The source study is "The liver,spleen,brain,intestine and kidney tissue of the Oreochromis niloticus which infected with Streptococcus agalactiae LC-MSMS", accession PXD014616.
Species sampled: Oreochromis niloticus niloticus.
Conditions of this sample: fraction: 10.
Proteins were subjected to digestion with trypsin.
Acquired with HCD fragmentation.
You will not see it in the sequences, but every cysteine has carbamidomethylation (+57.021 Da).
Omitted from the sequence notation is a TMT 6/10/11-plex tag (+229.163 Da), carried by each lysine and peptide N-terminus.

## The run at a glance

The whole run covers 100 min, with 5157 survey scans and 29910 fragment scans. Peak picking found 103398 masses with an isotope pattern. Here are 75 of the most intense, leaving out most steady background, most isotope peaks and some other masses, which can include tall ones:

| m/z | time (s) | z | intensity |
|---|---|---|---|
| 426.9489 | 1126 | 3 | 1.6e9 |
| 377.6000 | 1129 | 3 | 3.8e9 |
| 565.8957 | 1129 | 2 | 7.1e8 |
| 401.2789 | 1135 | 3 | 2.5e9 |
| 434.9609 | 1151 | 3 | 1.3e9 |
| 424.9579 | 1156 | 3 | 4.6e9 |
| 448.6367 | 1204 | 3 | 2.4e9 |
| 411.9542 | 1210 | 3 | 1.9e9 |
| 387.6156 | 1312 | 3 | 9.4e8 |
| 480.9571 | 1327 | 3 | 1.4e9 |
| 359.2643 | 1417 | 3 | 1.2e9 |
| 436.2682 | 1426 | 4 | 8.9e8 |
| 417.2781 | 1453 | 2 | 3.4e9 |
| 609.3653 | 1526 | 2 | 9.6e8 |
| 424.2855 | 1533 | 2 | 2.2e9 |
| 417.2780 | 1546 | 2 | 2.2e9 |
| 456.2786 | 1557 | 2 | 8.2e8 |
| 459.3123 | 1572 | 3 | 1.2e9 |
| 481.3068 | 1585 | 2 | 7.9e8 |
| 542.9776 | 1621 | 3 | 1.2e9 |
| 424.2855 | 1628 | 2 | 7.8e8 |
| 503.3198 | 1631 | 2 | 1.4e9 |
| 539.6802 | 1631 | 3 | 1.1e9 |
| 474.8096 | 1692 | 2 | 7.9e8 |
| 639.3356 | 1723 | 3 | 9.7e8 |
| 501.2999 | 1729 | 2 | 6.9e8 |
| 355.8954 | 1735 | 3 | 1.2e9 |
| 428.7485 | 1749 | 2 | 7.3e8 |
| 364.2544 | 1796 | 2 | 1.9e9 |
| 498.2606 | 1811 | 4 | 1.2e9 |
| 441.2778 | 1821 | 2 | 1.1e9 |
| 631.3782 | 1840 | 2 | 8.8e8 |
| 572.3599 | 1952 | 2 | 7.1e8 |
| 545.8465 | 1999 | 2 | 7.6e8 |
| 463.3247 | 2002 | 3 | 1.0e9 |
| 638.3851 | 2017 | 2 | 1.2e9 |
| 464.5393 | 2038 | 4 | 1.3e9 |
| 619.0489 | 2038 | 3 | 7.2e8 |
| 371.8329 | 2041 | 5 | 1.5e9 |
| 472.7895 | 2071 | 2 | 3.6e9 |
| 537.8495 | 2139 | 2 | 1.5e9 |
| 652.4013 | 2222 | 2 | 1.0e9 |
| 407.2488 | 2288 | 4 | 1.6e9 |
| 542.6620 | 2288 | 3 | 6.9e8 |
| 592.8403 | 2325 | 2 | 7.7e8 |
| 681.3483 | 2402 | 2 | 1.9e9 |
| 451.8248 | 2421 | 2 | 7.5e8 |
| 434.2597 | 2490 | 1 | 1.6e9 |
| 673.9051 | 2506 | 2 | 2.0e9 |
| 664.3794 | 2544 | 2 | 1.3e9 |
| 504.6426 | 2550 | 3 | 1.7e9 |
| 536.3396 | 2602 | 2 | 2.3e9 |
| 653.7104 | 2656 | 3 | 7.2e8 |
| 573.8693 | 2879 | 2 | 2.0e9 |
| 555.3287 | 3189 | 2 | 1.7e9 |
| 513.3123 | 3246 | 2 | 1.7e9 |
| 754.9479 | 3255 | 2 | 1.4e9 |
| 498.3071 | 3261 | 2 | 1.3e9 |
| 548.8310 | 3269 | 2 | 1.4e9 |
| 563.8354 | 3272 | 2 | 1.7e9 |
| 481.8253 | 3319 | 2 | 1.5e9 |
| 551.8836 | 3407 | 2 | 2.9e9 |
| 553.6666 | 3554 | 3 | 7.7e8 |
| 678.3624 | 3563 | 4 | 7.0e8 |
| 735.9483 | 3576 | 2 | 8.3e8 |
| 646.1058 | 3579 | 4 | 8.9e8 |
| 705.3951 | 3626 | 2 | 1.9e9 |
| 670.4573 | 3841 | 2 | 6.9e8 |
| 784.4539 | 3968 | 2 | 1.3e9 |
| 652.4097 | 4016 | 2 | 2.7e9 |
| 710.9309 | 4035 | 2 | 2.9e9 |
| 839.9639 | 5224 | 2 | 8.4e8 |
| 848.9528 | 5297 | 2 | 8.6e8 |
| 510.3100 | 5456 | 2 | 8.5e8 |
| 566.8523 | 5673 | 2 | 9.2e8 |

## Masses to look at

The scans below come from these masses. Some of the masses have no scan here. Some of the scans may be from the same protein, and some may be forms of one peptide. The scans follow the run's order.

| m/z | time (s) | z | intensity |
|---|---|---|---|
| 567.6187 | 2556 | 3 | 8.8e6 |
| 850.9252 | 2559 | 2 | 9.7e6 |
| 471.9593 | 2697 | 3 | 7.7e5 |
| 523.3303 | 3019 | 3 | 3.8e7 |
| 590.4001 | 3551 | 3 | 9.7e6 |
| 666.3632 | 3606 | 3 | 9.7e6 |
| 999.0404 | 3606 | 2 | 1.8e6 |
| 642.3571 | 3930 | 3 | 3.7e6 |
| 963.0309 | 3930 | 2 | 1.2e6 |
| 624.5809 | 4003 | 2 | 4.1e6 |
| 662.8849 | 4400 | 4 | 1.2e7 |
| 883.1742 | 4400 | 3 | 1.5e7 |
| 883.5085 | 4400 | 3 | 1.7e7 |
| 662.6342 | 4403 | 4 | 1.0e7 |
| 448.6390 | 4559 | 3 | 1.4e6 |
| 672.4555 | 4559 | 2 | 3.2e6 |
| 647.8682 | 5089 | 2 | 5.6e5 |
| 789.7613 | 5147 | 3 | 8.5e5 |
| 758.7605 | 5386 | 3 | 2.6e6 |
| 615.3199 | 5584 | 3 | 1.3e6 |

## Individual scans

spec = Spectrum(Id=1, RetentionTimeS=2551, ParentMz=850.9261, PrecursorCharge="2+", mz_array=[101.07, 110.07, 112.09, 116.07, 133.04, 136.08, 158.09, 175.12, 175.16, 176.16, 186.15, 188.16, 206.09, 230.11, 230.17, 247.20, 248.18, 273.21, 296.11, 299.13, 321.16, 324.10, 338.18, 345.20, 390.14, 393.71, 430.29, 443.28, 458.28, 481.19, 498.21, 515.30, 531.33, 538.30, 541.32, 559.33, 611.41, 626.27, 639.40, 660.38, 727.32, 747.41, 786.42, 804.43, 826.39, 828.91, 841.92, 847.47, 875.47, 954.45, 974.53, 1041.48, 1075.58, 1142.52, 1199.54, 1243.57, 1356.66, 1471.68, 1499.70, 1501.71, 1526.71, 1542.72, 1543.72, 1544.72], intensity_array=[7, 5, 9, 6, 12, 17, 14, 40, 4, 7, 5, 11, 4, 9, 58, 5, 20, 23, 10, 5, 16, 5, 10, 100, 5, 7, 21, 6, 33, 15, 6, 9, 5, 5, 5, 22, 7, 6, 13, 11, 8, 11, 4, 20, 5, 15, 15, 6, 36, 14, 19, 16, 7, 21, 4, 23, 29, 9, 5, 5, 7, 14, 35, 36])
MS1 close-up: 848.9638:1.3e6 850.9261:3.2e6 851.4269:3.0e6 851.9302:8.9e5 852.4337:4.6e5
Likeliest peptide: DLTTSGAVTQCYR
Chance of being right: 99%
Fragment matches: 345.20 is b1, 230.17 is tag ion, 175.12 is y1, 875.47 is b7, 458.28 is b2, 1356.66 is y12, 1243.57 is y11, 559.33 is b3, 1142.52 is y10, 430.29 is a2, 804.43 is b6, 974.53 is b8, 136.08 is immonium Y, 1041.48 is y9, 321.16 is y2-NH3, 481.19 is y3-NH3, 841.92 is p-H2O²⁺, 954.45 is y8, 158.09 is y1-NH3, 133.04 is immonium C(cam), 747.41 is b5, 660.38 is b4, 296.11 is internal-CY-CO, 338.18 is y2, 112.09 is immonium R-NH3, 230.11 is internal-TQ, 727.32 is y5, 1075.58 is b9, 101.07 is immonium Q, 847.47 is a7, 626.27 is y4, 498.21 is y3, 531.33 is a3, 826.39 is y6, 324.10 is internal-CY, 541.32 is b3-H2O, 390.14 is internal-TQC, 786.42 is b6-H2O

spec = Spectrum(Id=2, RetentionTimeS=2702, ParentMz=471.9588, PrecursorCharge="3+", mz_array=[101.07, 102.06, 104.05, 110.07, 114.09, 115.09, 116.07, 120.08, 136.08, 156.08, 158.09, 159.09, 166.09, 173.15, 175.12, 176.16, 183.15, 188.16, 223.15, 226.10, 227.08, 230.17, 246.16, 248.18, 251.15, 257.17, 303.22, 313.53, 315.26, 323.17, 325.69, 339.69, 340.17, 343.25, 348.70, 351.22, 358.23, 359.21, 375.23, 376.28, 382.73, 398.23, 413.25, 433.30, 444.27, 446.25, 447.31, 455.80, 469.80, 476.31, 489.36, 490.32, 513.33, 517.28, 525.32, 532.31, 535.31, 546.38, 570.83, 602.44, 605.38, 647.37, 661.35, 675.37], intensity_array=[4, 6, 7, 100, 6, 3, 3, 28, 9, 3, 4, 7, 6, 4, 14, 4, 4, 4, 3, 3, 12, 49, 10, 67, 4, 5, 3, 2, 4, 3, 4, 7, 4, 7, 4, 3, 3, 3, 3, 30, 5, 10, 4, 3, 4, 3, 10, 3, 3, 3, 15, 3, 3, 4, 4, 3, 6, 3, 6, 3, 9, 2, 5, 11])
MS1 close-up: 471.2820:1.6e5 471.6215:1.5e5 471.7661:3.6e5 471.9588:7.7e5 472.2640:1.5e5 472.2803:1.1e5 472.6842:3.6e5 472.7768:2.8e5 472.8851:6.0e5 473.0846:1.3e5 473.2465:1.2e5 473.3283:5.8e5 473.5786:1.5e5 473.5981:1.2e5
Likeliest peptide: unassigned

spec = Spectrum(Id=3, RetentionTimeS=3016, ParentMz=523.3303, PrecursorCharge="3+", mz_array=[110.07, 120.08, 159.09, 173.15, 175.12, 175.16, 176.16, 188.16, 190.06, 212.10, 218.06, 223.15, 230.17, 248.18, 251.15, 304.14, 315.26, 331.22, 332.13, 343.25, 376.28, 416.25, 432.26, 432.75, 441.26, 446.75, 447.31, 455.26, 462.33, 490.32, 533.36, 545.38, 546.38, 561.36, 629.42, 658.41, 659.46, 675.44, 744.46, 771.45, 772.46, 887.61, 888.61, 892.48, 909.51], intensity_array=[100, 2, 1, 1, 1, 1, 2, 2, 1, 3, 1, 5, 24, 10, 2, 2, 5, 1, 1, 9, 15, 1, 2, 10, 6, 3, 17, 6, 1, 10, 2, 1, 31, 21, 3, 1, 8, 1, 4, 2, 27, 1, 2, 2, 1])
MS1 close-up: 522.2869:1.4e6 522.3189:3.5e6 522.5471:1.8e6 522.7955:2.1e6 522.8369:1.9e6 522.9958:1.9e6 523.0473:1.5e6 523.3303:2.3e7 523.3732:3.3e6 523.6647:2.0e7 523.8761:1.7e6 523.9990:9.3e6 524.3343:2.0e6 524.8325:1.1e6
Likeliest peptide: IFAPNHIVAK
Chance of being right: 99%
Fragment matches: 110.07 is immonium H, 546.38 is y3, 772.46 is b5, 230.17 is tag ion, 561.36 is b3, 447.31 is y2, 376.28 is y1, 490.32 is b2, 343.25 is b1, 659.46 is y4, 455.26 is b6²⁺, 223.15 is internal-HI-CO, 315.26 is a1, 744.46 is a5, 212.10 is internal-PN, 446.75 is b6-NH3²⁺, 120.08 is immonium F, 533.36 is a3, 892.48 is b6-NH3, 251.15 is internal-HI, 909.51 is b6, 462.33 is a2, 658.41 is b4

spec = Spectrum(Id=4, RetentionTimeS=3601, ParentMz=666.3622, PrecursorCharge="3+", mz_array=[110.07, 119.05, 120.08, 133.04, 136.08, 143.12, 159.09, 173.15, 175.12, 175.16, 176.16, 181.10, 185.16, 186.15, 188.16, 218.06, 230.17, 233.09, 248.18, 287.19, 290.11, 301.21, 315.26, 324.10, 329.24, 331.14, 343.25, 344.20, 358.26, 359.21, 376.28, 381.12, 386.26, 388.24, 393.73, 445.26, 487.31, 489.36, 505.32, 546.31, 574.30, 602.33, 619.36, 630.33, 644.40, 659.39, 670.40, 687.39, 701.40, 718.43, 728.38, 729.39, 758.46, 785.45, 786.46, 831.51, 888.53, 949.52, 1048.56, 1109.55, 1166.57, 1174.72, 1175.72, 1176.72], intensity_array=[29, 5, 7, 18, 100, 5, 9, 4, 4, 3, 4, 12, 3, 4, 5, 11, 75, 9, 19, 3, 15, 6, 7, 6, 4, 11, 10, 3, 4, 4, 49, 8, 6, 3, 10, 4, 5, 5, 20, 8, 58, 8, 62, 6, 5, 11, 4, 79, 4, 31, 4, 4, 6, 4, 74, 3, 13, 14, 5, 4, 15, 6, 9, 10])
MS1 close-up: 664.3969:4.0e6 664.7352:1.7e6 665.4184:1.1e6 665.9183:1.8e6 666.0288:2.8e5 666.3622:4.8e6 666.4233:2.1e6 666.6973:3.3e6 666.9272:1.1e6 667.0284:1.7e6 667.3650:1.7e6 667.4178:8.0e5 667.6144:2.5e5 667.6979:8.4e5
Likeliest peptide: ASGEIVYCGLVNEK
Chance of being right: 99%
Fragment matches: 136.08 is immonium Y, 687.39 is b5, 230.17 is tag ion, 786.46 is b6, 619.36 is y3, 574.30 is b4, 376.28 is y1, 718.43 is y4, 505.32 is y2, 133.04 is immonium C(cam), 1166.57 is b9, 949.52 is b7, 888.53 is y6, 331.14 is internal-CGL, 659.39 is a5, 218.06 is internal-CG, 546.31 is a4, 602.33 is y3-NH3, 381.12 is internal-YCG, 301.21 is b1, 324.10 is internal-YC, 758.46 is a6, 487.31 is y2-H2O, 1048.56 is y7, 701.40 is y4-NH3, 358.26 is y1-H2O, 445.26 is b3, 1109.55 is b8, 831.51 is y5, 388.24 is b2

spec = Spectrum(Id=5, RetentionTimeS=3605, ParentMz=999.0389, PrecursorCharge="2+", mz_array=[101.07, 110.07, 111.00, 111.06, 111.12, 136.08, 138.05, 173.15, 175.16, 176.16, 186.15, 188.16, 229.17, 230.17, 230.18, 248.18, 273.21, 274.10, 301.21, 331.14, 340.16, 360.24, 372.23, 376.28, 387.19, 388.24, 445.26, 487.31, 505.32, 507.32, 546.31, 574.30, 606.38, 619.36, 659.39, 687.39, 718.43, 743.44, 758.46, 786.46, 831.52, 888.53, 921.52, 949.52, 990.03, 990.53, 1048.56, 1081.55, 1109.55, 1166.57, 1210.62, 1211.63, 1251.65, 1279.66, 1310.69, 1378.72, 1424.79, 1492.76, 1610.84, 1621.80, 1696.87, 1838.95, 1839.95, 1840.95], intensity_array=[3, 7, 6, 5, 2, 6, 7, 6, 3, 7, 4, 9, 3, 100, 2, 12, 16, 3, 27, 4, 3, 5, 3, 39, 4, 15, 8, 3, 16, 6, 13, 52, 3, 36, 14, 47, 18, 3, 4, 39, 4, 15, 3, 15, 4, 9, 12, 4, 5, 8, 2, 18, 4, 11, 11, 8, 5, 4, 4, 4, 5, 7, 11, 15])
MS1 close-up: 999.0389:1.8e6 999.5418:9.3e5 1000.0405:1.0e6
Same neutral mass as scan 4, at another charge and at about the same time. Recurring here: scan 4's b9, y1, y2, y3, y4, y5, y6 and y7.
Likeliest peptide: ASGEIVYCGLVNEK
Chance of being right: 99%
Fragment matches: 230.17 is tag ion, 574.30 is b4, 687.39 is b5, 786.46 is b6, 376.28 is y1, 619.36 is y3, 301.21 is b1, 1211.63 is y8, 718.43 is y4, 273.21 is a1, 505.32 is y2, 949.52 is b7, 888.53 is y6, 388.24 is b2, 659.39 is a5, 546.31 is a4, 1048.56 is y7, 1310.69 is y9, 1279.66 is b10, 990.53 is p-NH3²⁺, 1166.57 is b9, 445.26 is b3, 1378.72 is b11, 136.08 is immonium Y, 360.24 is a2, 1109.55 is b8, 1696.87 is y13, 1081.55 is a8, 831.52 is y5, 387.19 is internal-SGEI, 1251.65 is a10, 1492.76 is b12, 758.46 is a6, 990.03 is p-H2O²⁺, 331.14 is internal-CGL, 1621.80 is b13, 921.52 is a7, 487.31 is y2-H2O, 274.10 is internal-SGE

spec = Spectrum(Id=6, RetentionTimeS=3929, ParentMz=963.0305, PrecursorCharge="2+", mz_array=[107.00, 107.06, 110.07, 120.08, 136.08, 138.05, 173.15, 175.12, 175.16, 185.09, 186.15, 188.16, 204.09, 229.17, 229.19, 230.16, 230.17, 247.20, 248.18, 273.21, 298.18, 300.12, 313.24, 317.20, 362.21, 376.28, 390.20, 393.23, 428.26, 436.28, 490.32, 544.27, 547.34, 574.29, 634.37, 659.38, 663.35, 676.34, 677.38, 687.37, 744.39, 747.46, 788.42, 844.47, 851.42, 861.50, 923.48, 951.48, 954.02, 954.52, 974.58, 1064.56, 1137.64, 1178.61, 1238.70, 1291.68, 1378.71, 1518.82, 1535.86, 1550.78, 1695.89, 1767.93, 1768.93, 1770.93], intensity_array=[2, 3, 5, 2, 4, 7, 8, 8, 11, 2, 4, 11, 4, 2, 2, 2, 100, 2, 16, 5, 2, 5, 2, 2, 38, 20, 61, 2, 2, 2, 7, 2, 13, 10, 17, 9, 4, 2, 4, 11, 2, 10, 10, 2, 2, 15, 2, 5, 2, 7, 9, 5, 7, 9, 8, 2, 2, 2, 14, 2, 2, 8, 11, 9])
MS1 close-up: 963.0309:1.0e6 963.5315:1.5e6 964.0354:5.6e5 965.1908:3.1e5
Likeliest peptide: CPSLTYLNLSGNK
Chance of being right: 99%
Fragment matches: 230.17 is tag ion, 390.20 is b1, 362.21 is a1, 376.28 is y1, 634.37 is y4, 861.50 is y6, 1535.86 is y12, 547.34 is y3, 687.37 is b4, 574.29 is b3, 788.42 is b5, 747.46 is y5, 659.38 is a4, 974.58 is y7, 1178.61 is b8, 1238.70 is y9, 954.52 is p-NH3²⁺, 1137.64 is y8, 490.32 is y2, 1064.56 is b7, 951.48 is b6, 136.08 is immonium Y, 298.18 is internal-PSL, 954.02 is p-H2O²⁺, 185.09 is internal-PS, 844.47 is y6-NH3, 1378.71 is b10, 923.48 is a6

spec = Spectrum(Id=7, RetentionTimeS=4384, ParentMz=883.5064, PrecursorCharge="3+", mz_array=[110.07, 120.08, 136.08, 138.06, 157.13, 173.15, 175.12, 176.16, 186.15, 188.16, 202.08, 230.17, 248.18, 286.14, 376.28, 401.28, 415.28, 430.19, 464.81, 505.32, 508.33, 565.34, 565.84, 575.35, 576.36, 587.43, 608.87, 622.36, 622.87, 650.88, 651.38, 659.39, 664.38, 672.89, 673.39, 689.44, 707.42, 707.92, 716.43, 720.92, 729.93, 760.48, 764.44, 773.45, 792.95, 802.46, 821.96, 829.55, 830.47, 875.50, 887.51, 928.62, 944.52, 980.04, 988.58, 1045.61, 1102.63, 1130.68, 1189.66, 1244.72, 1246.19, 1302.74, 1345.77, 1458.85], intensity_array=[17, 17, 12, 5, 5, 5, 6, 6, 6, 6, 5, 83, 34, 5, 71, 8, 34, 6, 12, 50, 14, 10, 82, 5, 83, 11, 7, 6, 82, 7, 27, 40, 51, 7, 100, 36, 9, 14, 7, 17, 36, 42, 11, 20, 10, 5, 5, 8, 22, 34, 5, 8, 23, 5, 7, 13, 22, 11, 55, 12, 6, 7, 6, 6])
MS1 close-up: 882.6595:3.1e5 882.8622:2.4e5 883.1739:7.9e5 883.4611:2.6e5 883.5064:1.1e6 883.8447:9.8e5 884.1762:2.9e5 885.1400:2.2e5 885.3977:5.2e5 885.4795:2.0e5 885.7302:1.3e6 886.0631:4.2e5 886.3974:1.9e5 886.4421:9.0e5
Likeliest peptide: KLEVSDNTISGGLDALAEK isolated at M+1
Chance of being right: 99%
Fragment matches: 673.39 is b8²⁺, 576.36 is y3, 230.17 is tag ion, 565.84 is b6²⁺, 622.87 is b7²⁺, 376.28 is y1, 1189.66 is y10, 664.38 is b8-H2O²⁺, 505.32 is y2, 760.48 is y5, 729.93 is b9²⁺, 689.44 is y4, 875.50 is y6, 415.28 is b3²⁺, 944.52 is b14²⁺, 1102.63 is y9, 830.47 is b12²⁺, 773.45 is b10²⁺, 720.92 is b9-H2O²⁺, 508.33 is b5²⁺, 1045.61 is y8, 464.81 is b4²⁺, 1244.72 is b7, 764.44 is b10-H2O²⁺, 587.43 is b1, 1130.68 is b6, 792.95 is b11-H2O²⁺, 829.55 is b3, 928.62 is b4, 1302.74 is y11, 988.58 is y7, 1345.77 is b8, 1458.85 is b9, 286.14 is internal-GLD, 202.08 is internal-SGG, 980.04 is b15²⁺, 821.96 is b12-NH3²⁺

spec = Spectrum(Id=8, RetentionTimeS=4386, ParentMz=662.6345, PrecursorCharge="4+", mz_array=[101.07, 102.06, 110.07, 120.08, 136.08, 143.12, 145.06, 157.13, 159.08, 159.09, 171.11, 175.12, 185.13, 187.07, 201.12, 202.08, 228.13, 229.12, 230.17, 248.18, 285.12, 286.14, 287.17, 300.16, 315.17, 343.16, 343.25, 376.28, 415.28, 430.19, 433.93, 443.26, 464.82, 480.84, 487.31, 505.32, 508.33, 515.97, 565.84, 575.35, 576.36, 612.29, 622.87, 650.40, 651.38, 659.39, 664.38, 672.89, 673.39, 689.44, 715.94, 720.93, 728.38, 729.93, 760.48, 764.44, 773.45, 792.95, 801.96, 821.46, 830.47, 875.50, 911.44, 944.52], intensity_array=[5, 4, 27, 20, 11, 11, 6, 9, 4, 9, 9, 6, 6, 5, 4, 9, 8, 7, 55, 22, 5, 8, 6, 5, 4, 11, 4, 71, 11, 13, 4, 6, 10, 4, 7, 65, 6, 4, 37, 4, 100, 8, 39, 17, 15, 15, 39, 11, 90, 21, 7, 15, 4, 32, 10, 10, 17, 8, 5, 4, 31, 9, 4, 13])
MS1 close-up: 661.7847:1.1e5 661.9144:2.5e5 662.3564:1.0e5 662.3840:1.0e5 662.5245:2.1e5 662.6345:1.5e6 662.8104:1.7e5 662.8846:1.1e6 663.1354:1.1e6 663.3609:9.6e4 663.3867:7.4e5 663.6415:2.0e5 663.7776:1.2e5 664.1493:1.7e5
Likeliest peptide: KLEVSDNTISGGLDALAEK
Chance of being right: 99%
Fragment matches: 576.36 is y3, 673.39 is b8²⁺, 376.28 is y1, 505.32 is y2, 230.17 is tag ion, 664.38 is b8-H2O²⁺, 622.87 is b7²⁺, 565.84 is b6²⁺, 729.93 is b9²⁺, 830.47 is b12²⁺, 689.44 is y4, 773.45 is b10²⁺, 720.93 is b9-H2O²⁺, 944.52 is b14²⁺, 415.28 is b3²⁺, 343.16 is internal-GGLD, 143.12 is internal-GL-CO, 464.82 is b4²⁺, 764.44 is b10-H2O²⁺, 760.48 is y5, 202.08 is internal-SGG, 157.13 is internal-AL-CO, 171.11 is internal-GL, 875.50 is y6, 286.14 is internal-GLD, 228.13 is internal-GGL, 792.95 is b11-H2O²⁺, 229.12 is internal-EV, 487.31 is y2-H2O, 145.06 is internal-SG, 185.13 is internal-AL, 508.33 is b5²⁺, 187.07 is internal-DA, 801.96 is b11²⁺, 300.16 is internal-LDA, 315.17 is internal-ISGG, 159.08 is internal-DA-CO, 821.46 is b12-H2O²⁺, 201.12 is internal-IS, 102.06 is immonium E

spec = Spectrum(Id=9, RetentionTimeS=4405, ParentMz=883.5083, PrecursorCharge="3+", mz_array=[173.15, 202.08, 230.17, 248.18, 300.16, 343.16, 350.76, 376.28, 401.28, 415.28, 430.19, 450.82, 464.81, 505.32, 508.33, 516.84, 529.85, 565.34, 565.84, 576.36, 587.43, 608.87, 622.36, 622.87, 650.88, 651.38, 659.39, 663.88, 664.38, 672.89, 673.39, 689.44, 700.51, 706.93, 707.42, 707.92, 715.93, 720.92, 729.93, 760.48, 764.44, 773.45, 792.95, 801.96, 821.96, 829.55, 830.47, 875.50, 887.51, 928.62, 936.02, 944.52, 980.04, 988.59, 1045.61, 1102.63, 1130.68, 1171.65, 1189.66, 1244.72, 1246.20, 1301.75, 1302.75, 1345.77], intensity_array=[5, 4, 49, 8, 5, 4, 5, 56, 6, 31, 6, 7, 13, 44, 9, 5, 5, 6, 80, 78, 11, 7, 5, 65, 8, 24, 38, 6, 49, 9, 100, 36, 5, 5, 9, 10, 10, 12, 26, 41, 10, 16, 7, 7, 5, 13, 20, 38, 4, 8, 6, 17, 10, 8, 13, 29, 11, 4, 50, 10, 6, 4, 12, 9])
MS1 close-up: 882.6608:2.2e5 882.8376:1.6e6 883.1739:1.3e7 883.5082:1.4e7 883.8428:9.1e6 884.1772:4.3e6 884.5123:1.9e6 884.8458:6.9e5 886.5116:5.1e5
Likeliest peptide: KLEVSDNTISGGLDALAEK isolated at M+1
Chance of being right: 99%
Fragment matches: 673.39 is b8²⁺, 565.84 is b6²⁺, 576.36 is y3, 622.87 is b7²⁺, 376.28 is y1, 1189.66 is y10, 664.38 is b8-H2O²⁺, 230.17 is tag ion, 505.32 is y2, 760.48 is y5, 875.50 is y6, 689.44 is y4, 415.28 is b3²⁺, 1102.63 is y9, 729.93 is b9²⁺, 830.47 is b12²⁺, 944.52 is b14²⁺, 773.45 is b10²⁺, 464.81 is b4²⁺, 1045.61 is y8, 829.55 is b3, 1302.75 is y11, 720.92 is b9-H2O²⁺, 1130.68 is b6, 587.43 is b1, 764.44 is b10-H2O²⁺, 1244.72 is b7, 980.04 is b15²⁺, 1345.77 is b8, 508.33 is b5²⁺, 988.59 is y7, 928.62 is b4, 792.95 is b11-H2O²⁺, 801.96 is b11²⁺, 936.02 is b14-NH3²⁺, 700.51 is b2, 821.96 is b12-NH3²⁺, 300.16 is internal-LDA, 350.76 is b2²⁺, 343.16 is internal-GGLD, 1171.65 is y10-H2O, 202.08 is internal-SGG

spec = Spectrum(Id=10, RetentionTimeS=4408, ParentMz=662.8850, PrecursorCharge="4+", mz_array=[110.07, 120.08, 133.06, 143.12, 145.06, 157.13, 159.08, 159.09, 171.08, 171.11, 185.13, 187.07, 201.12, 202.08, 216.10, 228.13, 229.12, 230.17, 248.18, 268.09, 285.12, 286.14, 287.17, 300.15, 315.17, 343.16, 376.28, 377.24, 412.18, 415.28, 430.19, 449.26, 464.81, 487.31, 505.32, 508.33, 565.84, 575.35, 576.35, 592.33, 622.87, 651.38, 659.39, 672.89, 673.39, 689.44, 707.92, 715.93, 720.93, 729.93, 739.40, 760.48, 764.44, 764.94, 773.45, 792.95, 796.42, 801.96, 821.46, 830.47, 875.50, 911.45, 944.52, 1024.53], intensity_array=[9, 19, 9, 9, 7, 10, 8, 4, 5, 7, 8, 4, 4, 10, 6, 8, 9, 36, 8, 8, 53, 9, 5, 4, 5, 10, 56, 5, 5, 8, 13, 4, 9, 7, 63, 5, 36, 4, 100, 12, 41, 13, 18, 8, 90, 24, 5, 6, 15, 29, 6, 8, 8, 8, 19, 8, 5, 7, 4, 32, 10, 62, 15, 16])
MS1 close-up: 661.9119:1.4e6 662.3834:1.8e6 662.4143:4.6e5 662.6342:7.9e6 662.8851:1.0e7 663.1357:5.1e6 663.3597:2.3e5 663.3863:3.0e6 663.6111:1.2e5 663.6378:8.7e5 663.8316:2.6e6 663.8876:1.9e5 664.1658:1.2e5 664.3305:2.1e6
Likeliest peptide: KLEVSDNTISGGLDALAEK isolated at M+1
Chance of being right: 99%
Fragment matches: 576.35 is y3, 673.39 is b8²⁺, 505.32 is y2, 376.28 is y1, 622.87 is b7²⁺, 565.84 is b6²⁺, 230.17 is tag ion, 830.47 is b12²⁺, 729.93 is b9²⁺, 689.44 is y4, 773.45 is b10²⁺, 944.52 is b14²⁺, 720.93 is b9-H2O²⁺, 202.08 is internal-SGG, 157.13 is internal-AL-CO, 343.16 is internal-GGLD, 875.50 is y6, 143.12 is internal-GL-CO, 286.14 is internal-GLD, 229.12 is internal-EV, 464.81 is b4²⁺, 760.48 is y5, 415.28 is b3²⁺, 764.94 is b10-H2O²⁺ iso1, 159.08 is internal-DA-CO, 228.13 is internal-GGL, 764.44 is b10-H2O²⁺, 185.13 is internal-AL, 792.95 is b11-H2O²⁺, 171.11 is internal-GL, 801.96 is b11²⁺, 487.31 is y2-H2O, 145.06 is internal-SG, 216.10 is internal-NT, 315.17 is internal-ISGG, 508.33 is b5²⁺, 300.15 is internal-LDA, 187.07 is internal-DA, 201.12 is internal-IS, 821.46 is b12-H2O²⁺

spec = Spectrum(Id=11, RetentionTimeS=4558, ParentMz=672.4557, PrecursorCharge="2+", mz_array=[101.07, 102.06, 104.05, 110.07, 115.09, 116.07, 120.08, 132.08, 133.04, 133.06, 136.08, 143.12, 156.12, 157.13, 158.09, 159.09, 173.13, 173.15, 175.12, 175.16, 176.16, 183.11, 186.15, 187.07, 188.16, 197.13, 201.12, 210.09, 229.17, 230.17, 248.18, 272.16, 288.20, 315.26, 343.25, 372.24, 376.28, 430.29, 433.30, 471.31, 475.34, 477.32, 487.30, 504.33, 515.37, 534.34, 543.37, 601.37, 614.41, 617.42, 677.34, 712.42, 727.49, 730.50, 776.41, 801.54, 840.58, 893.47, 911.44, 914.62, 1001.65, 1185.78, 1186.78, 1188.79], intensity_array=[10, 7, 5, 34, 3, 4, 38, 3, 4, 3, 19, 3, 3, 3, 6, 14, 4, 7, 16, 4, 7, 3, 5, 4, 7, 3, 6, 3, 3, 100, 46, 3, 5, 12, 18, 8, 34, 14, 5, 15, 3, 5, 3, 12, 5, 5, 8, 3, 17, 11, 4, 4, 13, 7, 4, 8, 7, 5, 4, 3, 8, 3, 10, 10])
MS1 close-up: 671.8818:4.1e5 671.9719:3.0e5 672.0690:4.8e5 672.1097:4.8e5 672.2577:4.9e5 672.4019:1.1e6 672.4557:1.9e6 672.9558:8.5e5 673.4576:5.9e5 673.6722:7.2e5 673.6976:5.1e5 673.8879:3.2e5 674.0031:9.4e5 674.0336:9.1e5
Likeliest peptide: LSLALLQK
Chance of being right: 90%
Fragment matches: 230.17 is tag ion, 376.28 is y1, 343.25 is b1, 614.41 is b4, 430.29 is b2, 727.49 is b5, 504.33 is y2, 315.26 is a1, 617.42 is y3, 101.07 is immonium Q, 1001.65 is y7, 543.37 is b3, 801.54 is y5, 730.50 is y4, 840.58 is b6, 515.37 is a3, 914.62 is y6, 272.16 is internal-SLA, 487.30 is y2-NH3

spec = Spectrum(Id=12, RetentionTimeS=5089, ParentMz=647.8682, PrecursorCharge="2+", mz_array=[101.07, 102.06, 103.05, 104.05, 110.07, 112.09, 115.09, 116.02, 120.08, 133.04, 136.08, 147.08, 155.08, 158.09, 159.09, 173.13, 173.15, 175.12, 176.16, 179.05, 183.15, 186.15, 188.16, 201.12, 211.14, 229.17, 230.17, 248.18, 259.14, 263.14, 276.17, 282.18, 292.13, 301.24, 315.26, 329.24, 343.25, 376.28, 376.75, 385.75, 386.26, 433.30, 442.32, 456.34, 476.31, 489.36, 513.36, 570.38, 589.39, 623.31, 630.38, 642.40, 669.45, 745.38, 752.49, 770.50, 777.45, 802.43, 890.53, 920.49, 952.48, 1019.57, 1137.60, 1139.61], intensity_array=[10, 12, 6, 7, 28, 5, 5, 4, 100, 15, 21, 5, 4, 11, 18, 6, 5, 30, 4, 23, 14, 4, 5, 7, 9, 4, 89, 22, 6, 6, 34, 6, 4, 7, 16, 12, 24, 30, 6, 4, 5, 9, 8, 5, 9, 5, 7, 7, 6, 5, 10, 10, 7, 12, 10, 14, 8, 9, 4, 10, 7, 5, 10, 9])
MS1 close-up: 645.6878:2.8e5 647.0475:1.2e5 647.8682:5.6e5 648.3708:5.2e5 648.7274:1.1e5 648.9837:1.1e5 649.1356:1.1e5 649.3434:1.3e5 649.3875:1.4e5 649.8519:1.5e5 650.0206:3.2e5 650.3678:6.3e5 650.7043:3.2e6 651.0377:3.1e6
Likeliest peptide: LWTFLETR
Chance of being right: 85%
Fragment matches: 120.08 is immonium F, 230.17 is tag ion, 276.17 is y2, 175.12 is y1, 343.25 is b1, 159.09 is immonium W, 315.26 is a1, 102.06 is immonium E, 158.09 is y1-NH3, 630.38 is b3, 777.45 is b4, 952.48 is y7, 259.14 is y2-NH3, 112.09 is immonium R-NH3, 1019.57 is b6, 890.53 is b5

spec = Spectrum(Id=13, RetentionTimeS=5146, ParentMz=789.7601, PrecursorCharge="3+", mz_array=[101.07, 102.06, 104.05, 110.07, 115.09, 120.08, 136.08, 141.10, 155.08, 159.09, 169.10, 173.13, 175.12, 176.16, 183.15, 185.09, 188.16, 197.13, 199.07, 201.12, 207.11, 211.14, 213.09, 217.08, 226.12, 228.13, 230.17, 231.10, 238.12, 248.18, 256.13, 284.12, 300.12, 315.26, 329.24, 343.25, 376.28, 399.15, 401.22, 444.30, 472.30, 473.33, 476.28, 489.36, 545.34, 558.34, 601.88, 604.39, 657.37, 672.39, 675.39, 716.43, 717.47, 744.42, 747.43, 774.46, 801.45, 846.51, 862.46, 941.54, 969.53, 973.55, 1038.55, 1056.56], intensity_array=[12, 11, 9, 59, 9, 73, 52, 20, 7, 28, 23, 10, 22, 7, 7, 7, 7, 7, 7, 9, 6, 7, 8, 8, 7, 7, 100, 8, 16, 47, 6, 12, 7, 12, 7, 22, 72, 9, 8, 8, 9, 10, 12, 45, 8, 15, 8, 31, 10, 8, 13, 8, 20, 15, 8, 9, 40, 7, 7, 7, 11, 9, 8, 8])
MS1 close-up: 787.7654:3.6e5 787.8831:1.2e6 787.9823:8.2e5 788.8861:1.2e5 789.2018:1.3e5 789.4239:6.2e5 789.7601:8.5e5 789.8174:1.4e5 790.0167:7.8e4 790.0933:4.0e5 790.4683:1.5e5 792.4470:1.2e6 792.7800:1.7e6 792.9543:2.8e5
Likeliest peptide: ITNWGPASFTDTELDLK isolated at M+1
Chance of being right: 99%
Fragment matches: 230.17 is tag ion, 120.08 is immonium F, 376.28 is y1, 489.36 is y2, 801.45 is b5, 604.39 is y3, 159.09 is immonium W, 343.25 is b1, 717.47 is y4, 238.12 is internal-PAS-H2O, 744.42 is b4, 558.34 is b3, 315.26 is a1, 969.53 is b7, 102.06 is immonium E, 716.43 is a4, 444.30 is b2, 1056.56 is b8, 1038.55 is b8-H2O, 226.12 is internal-GPA, 941.54 is a7, 846.51 is y5, 256.13 is internal-PAS

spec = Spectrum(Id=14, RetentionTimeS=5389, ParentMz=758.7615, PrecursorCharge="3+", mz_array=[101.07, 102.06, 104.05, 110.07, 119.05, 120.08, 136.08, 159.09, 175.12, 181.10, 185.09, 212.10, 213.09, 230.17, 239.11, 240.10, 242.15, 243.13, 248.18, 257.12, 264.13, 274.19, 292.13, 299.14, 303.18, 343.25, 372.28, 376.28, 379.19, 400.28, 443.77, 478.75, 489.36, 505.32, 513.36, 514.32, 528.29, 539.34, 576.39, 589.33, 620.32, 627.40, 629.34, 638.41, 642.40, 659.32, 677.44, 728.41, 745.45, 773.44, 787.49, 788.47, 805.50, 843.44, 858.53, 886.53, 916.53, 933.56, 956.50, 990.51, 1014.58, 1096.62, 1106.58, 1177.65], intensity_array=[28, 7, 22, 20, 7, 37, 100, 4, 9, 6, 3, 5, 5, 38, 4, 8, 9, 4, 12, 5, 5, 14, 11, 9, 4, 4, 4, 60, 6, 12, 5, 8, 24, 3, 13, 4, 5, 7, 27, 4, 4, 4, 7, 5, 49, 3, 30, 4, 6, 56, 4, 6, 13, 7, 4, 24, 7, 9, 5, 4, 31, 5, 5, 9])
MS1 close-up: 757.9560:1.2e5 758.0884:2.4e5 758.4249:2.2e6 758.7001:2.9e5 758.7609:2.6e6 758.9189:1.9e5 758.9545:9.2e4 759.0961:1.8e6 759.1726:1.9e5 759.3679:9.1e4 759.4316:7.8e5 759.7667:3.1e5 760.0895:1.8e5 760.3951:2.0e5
Likeliest peptide: GLIEMIQYYQQTSLK isolated at M+1
Chance of being right: 99%
Fragment matches: 136.08 is immonium Y, 376.28 is y1, 773.44 is b5, 642.40 is b4, 230.17 is tag ion, 1014.58 is b7, 677.44 is y4, 101.07 is immonium Q, 576.39 is y3, 489.36 is y2, 886.53 is b6, 104.05 is immonium M, 805.50 is y5, 513.36 is b3, 400.28 is b2, 292.13 is internal-QY, 1177.65 is b8, 242.15 is internal-IQ, 933.56 is y6, 102.06 is immonium E, 916.53 is y6-NH3, 788.47 is y5-NH3, 745.45 is a5, 264.13 is internal-QY-CO, 1096.62 is y7, 257.12 is internal-QQ, 372.28 is a2, 858.53 is a6, 787.49 is y5-H2O, 243.13 is internal-IE

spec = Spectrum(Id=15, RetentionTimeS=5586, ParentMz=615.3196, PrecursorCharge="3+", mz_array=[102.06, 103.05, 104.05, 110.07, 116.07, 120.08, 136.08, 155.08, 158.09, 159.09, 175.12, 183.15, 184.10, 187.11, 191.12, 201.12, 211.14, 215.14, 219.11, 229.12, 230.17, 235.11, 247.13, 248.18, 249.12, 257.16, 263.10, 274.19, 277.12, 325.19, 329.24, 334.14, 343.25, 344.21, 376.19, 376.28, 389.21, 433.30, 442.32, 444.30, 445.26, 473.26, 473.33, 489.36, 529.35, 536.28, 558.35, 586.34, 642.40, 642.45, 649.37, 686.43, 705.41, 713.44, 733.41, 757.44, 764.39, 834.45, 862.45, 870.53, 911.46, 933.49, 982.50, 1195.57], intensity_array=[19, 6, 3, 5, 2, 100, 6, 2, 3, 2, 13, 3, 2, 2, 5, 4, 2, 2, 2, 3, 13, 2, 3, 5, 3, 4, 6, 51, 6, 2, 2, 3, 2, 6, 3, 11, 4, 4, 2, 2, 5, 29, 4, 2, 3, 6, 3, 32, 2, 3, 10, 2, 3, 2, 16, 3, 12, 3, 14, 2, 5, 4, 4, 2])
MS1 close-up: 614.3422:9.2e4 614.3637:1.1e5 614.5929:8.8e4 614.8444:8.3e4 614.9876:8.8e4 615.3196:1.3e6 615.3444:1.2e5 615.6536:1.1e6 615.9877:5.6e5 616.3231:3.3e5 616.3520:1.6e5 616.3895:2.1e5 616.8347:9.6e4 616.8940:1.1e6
Likeliest peptide: NELFEAFDLFDVR
Chance of being right: 99%
Fragment matches: 120.08 is immonium F, 274.19 is y2, 586.34 is b3, 473.26 is b2, 102.06 is immonium E, 733.41 is b4, 862.45 is b5, 175.12 is y1, 230.17 is tag ion, 764.39 is y6, 649.37 is y5, 263.10 is internal-FD, 536.28 is y4, 344.21 is b1, 277.12 is internal-FE, 911.46 is y7, 445.26 is a2, 191.12 is internal-AF-CO, 201.12 is internal-DL-CO, 933.49 is b6, 982.50 is y8, 389.21 is y3, 257.16 is y2-NH3, 705.41 is a4, 229.12 is internal-DL, 558.35 is a3, 158.09 is y1-NH3, 376.19 is internal-FDL, 334.14 is internal-AFD, 834.45 is a5, 249.12 is internal-FE-CO, 235.11 is internal-FD-CO, 1195.57 is b8, 325.19 is y5²⁺, 219.11 is internal-AF

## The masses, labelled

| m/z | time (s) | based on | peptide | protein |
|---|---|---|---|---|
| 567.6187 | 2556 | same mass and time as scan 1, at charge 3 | DLTTSGAVTQCYR | RPL18A |
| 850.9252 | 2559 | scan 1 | DLTTSGAVTQCYR | RPL18A |
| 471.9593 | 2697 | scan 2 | not assigned | - |
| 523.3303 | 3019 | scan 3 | IFAPNHIVAK | RPL18A |
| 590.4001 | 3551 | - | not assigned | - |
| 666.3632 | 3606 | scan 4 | ASGEIVYCGLVNEK | RPL18A |
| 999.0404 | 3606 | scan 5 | ASGEIVYCGLVNEK | RPL18A |
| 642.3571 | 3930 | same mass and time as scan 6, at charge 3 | CPSLTYLNLSGNK | ANP32E |
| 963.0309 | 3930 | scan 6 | CPSLTYLNLSGNK | ANP32E |
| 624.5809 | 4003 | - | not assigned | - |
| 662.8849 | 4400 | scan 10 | KLEVSDNTISGGLDALAEK isolated at M+1 | ANP32E |
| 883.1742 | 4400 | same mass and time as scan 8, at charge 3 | KLEVSDNTISGGLDALAEK | ANP32E |
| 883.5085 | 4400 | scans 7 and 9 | KLEVSDNTISGGLDALAEK isolated at M+1 | ANP32E |
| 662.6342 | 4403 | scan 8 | KLEVSDNTISGGLDALAEK | ANP32E |
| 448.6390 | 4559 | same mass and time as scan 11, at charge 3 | LSLALLQK | - |
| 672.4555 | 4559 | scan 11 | LSLALLQK | - |
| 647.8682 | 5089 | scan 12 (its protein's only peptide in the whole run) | LWTFLETR | SETD3 (rests on one peptide) |
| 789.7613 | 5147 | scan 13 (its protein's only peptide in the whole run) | ITNWGPASFTDTELDLK isolated at M+1 | SWAP70 (rests on one peptide) |
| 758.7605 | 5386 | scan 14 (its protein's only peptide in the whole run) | GLIEMIQYYQQTSLK isolated at M+1 | VAV1 (rests on one peptide) |
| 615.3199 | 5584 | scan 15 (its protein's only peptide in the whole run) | NELFEAFDLFDVR | VAV1 (rests on one peptide) |

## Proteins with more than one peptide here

- Scans 1, 3, 4 and 5: 3 peptides of Large ribosomal subunit protein eL20 (RPL18A, A0A669C8H6). These scans cover residues 32-41, 57-70 and 99-111 of its 212 residues.
- Scans 6, 7, 8, 9 and 10: 2 peptides of Acidic leucine-rich nuclear phosphoprotein 32 family member (ANP32E, A0A669C7X7). These scans cover residues 59-90 of its 203 residues.
- Scans 14 and 15: 2 peptides of Vav guanine nucleotide exchange factor 1 (VAV1, A0A669DAQ9). These scans cover residues 91-103 and 731-745 of its 869 residues.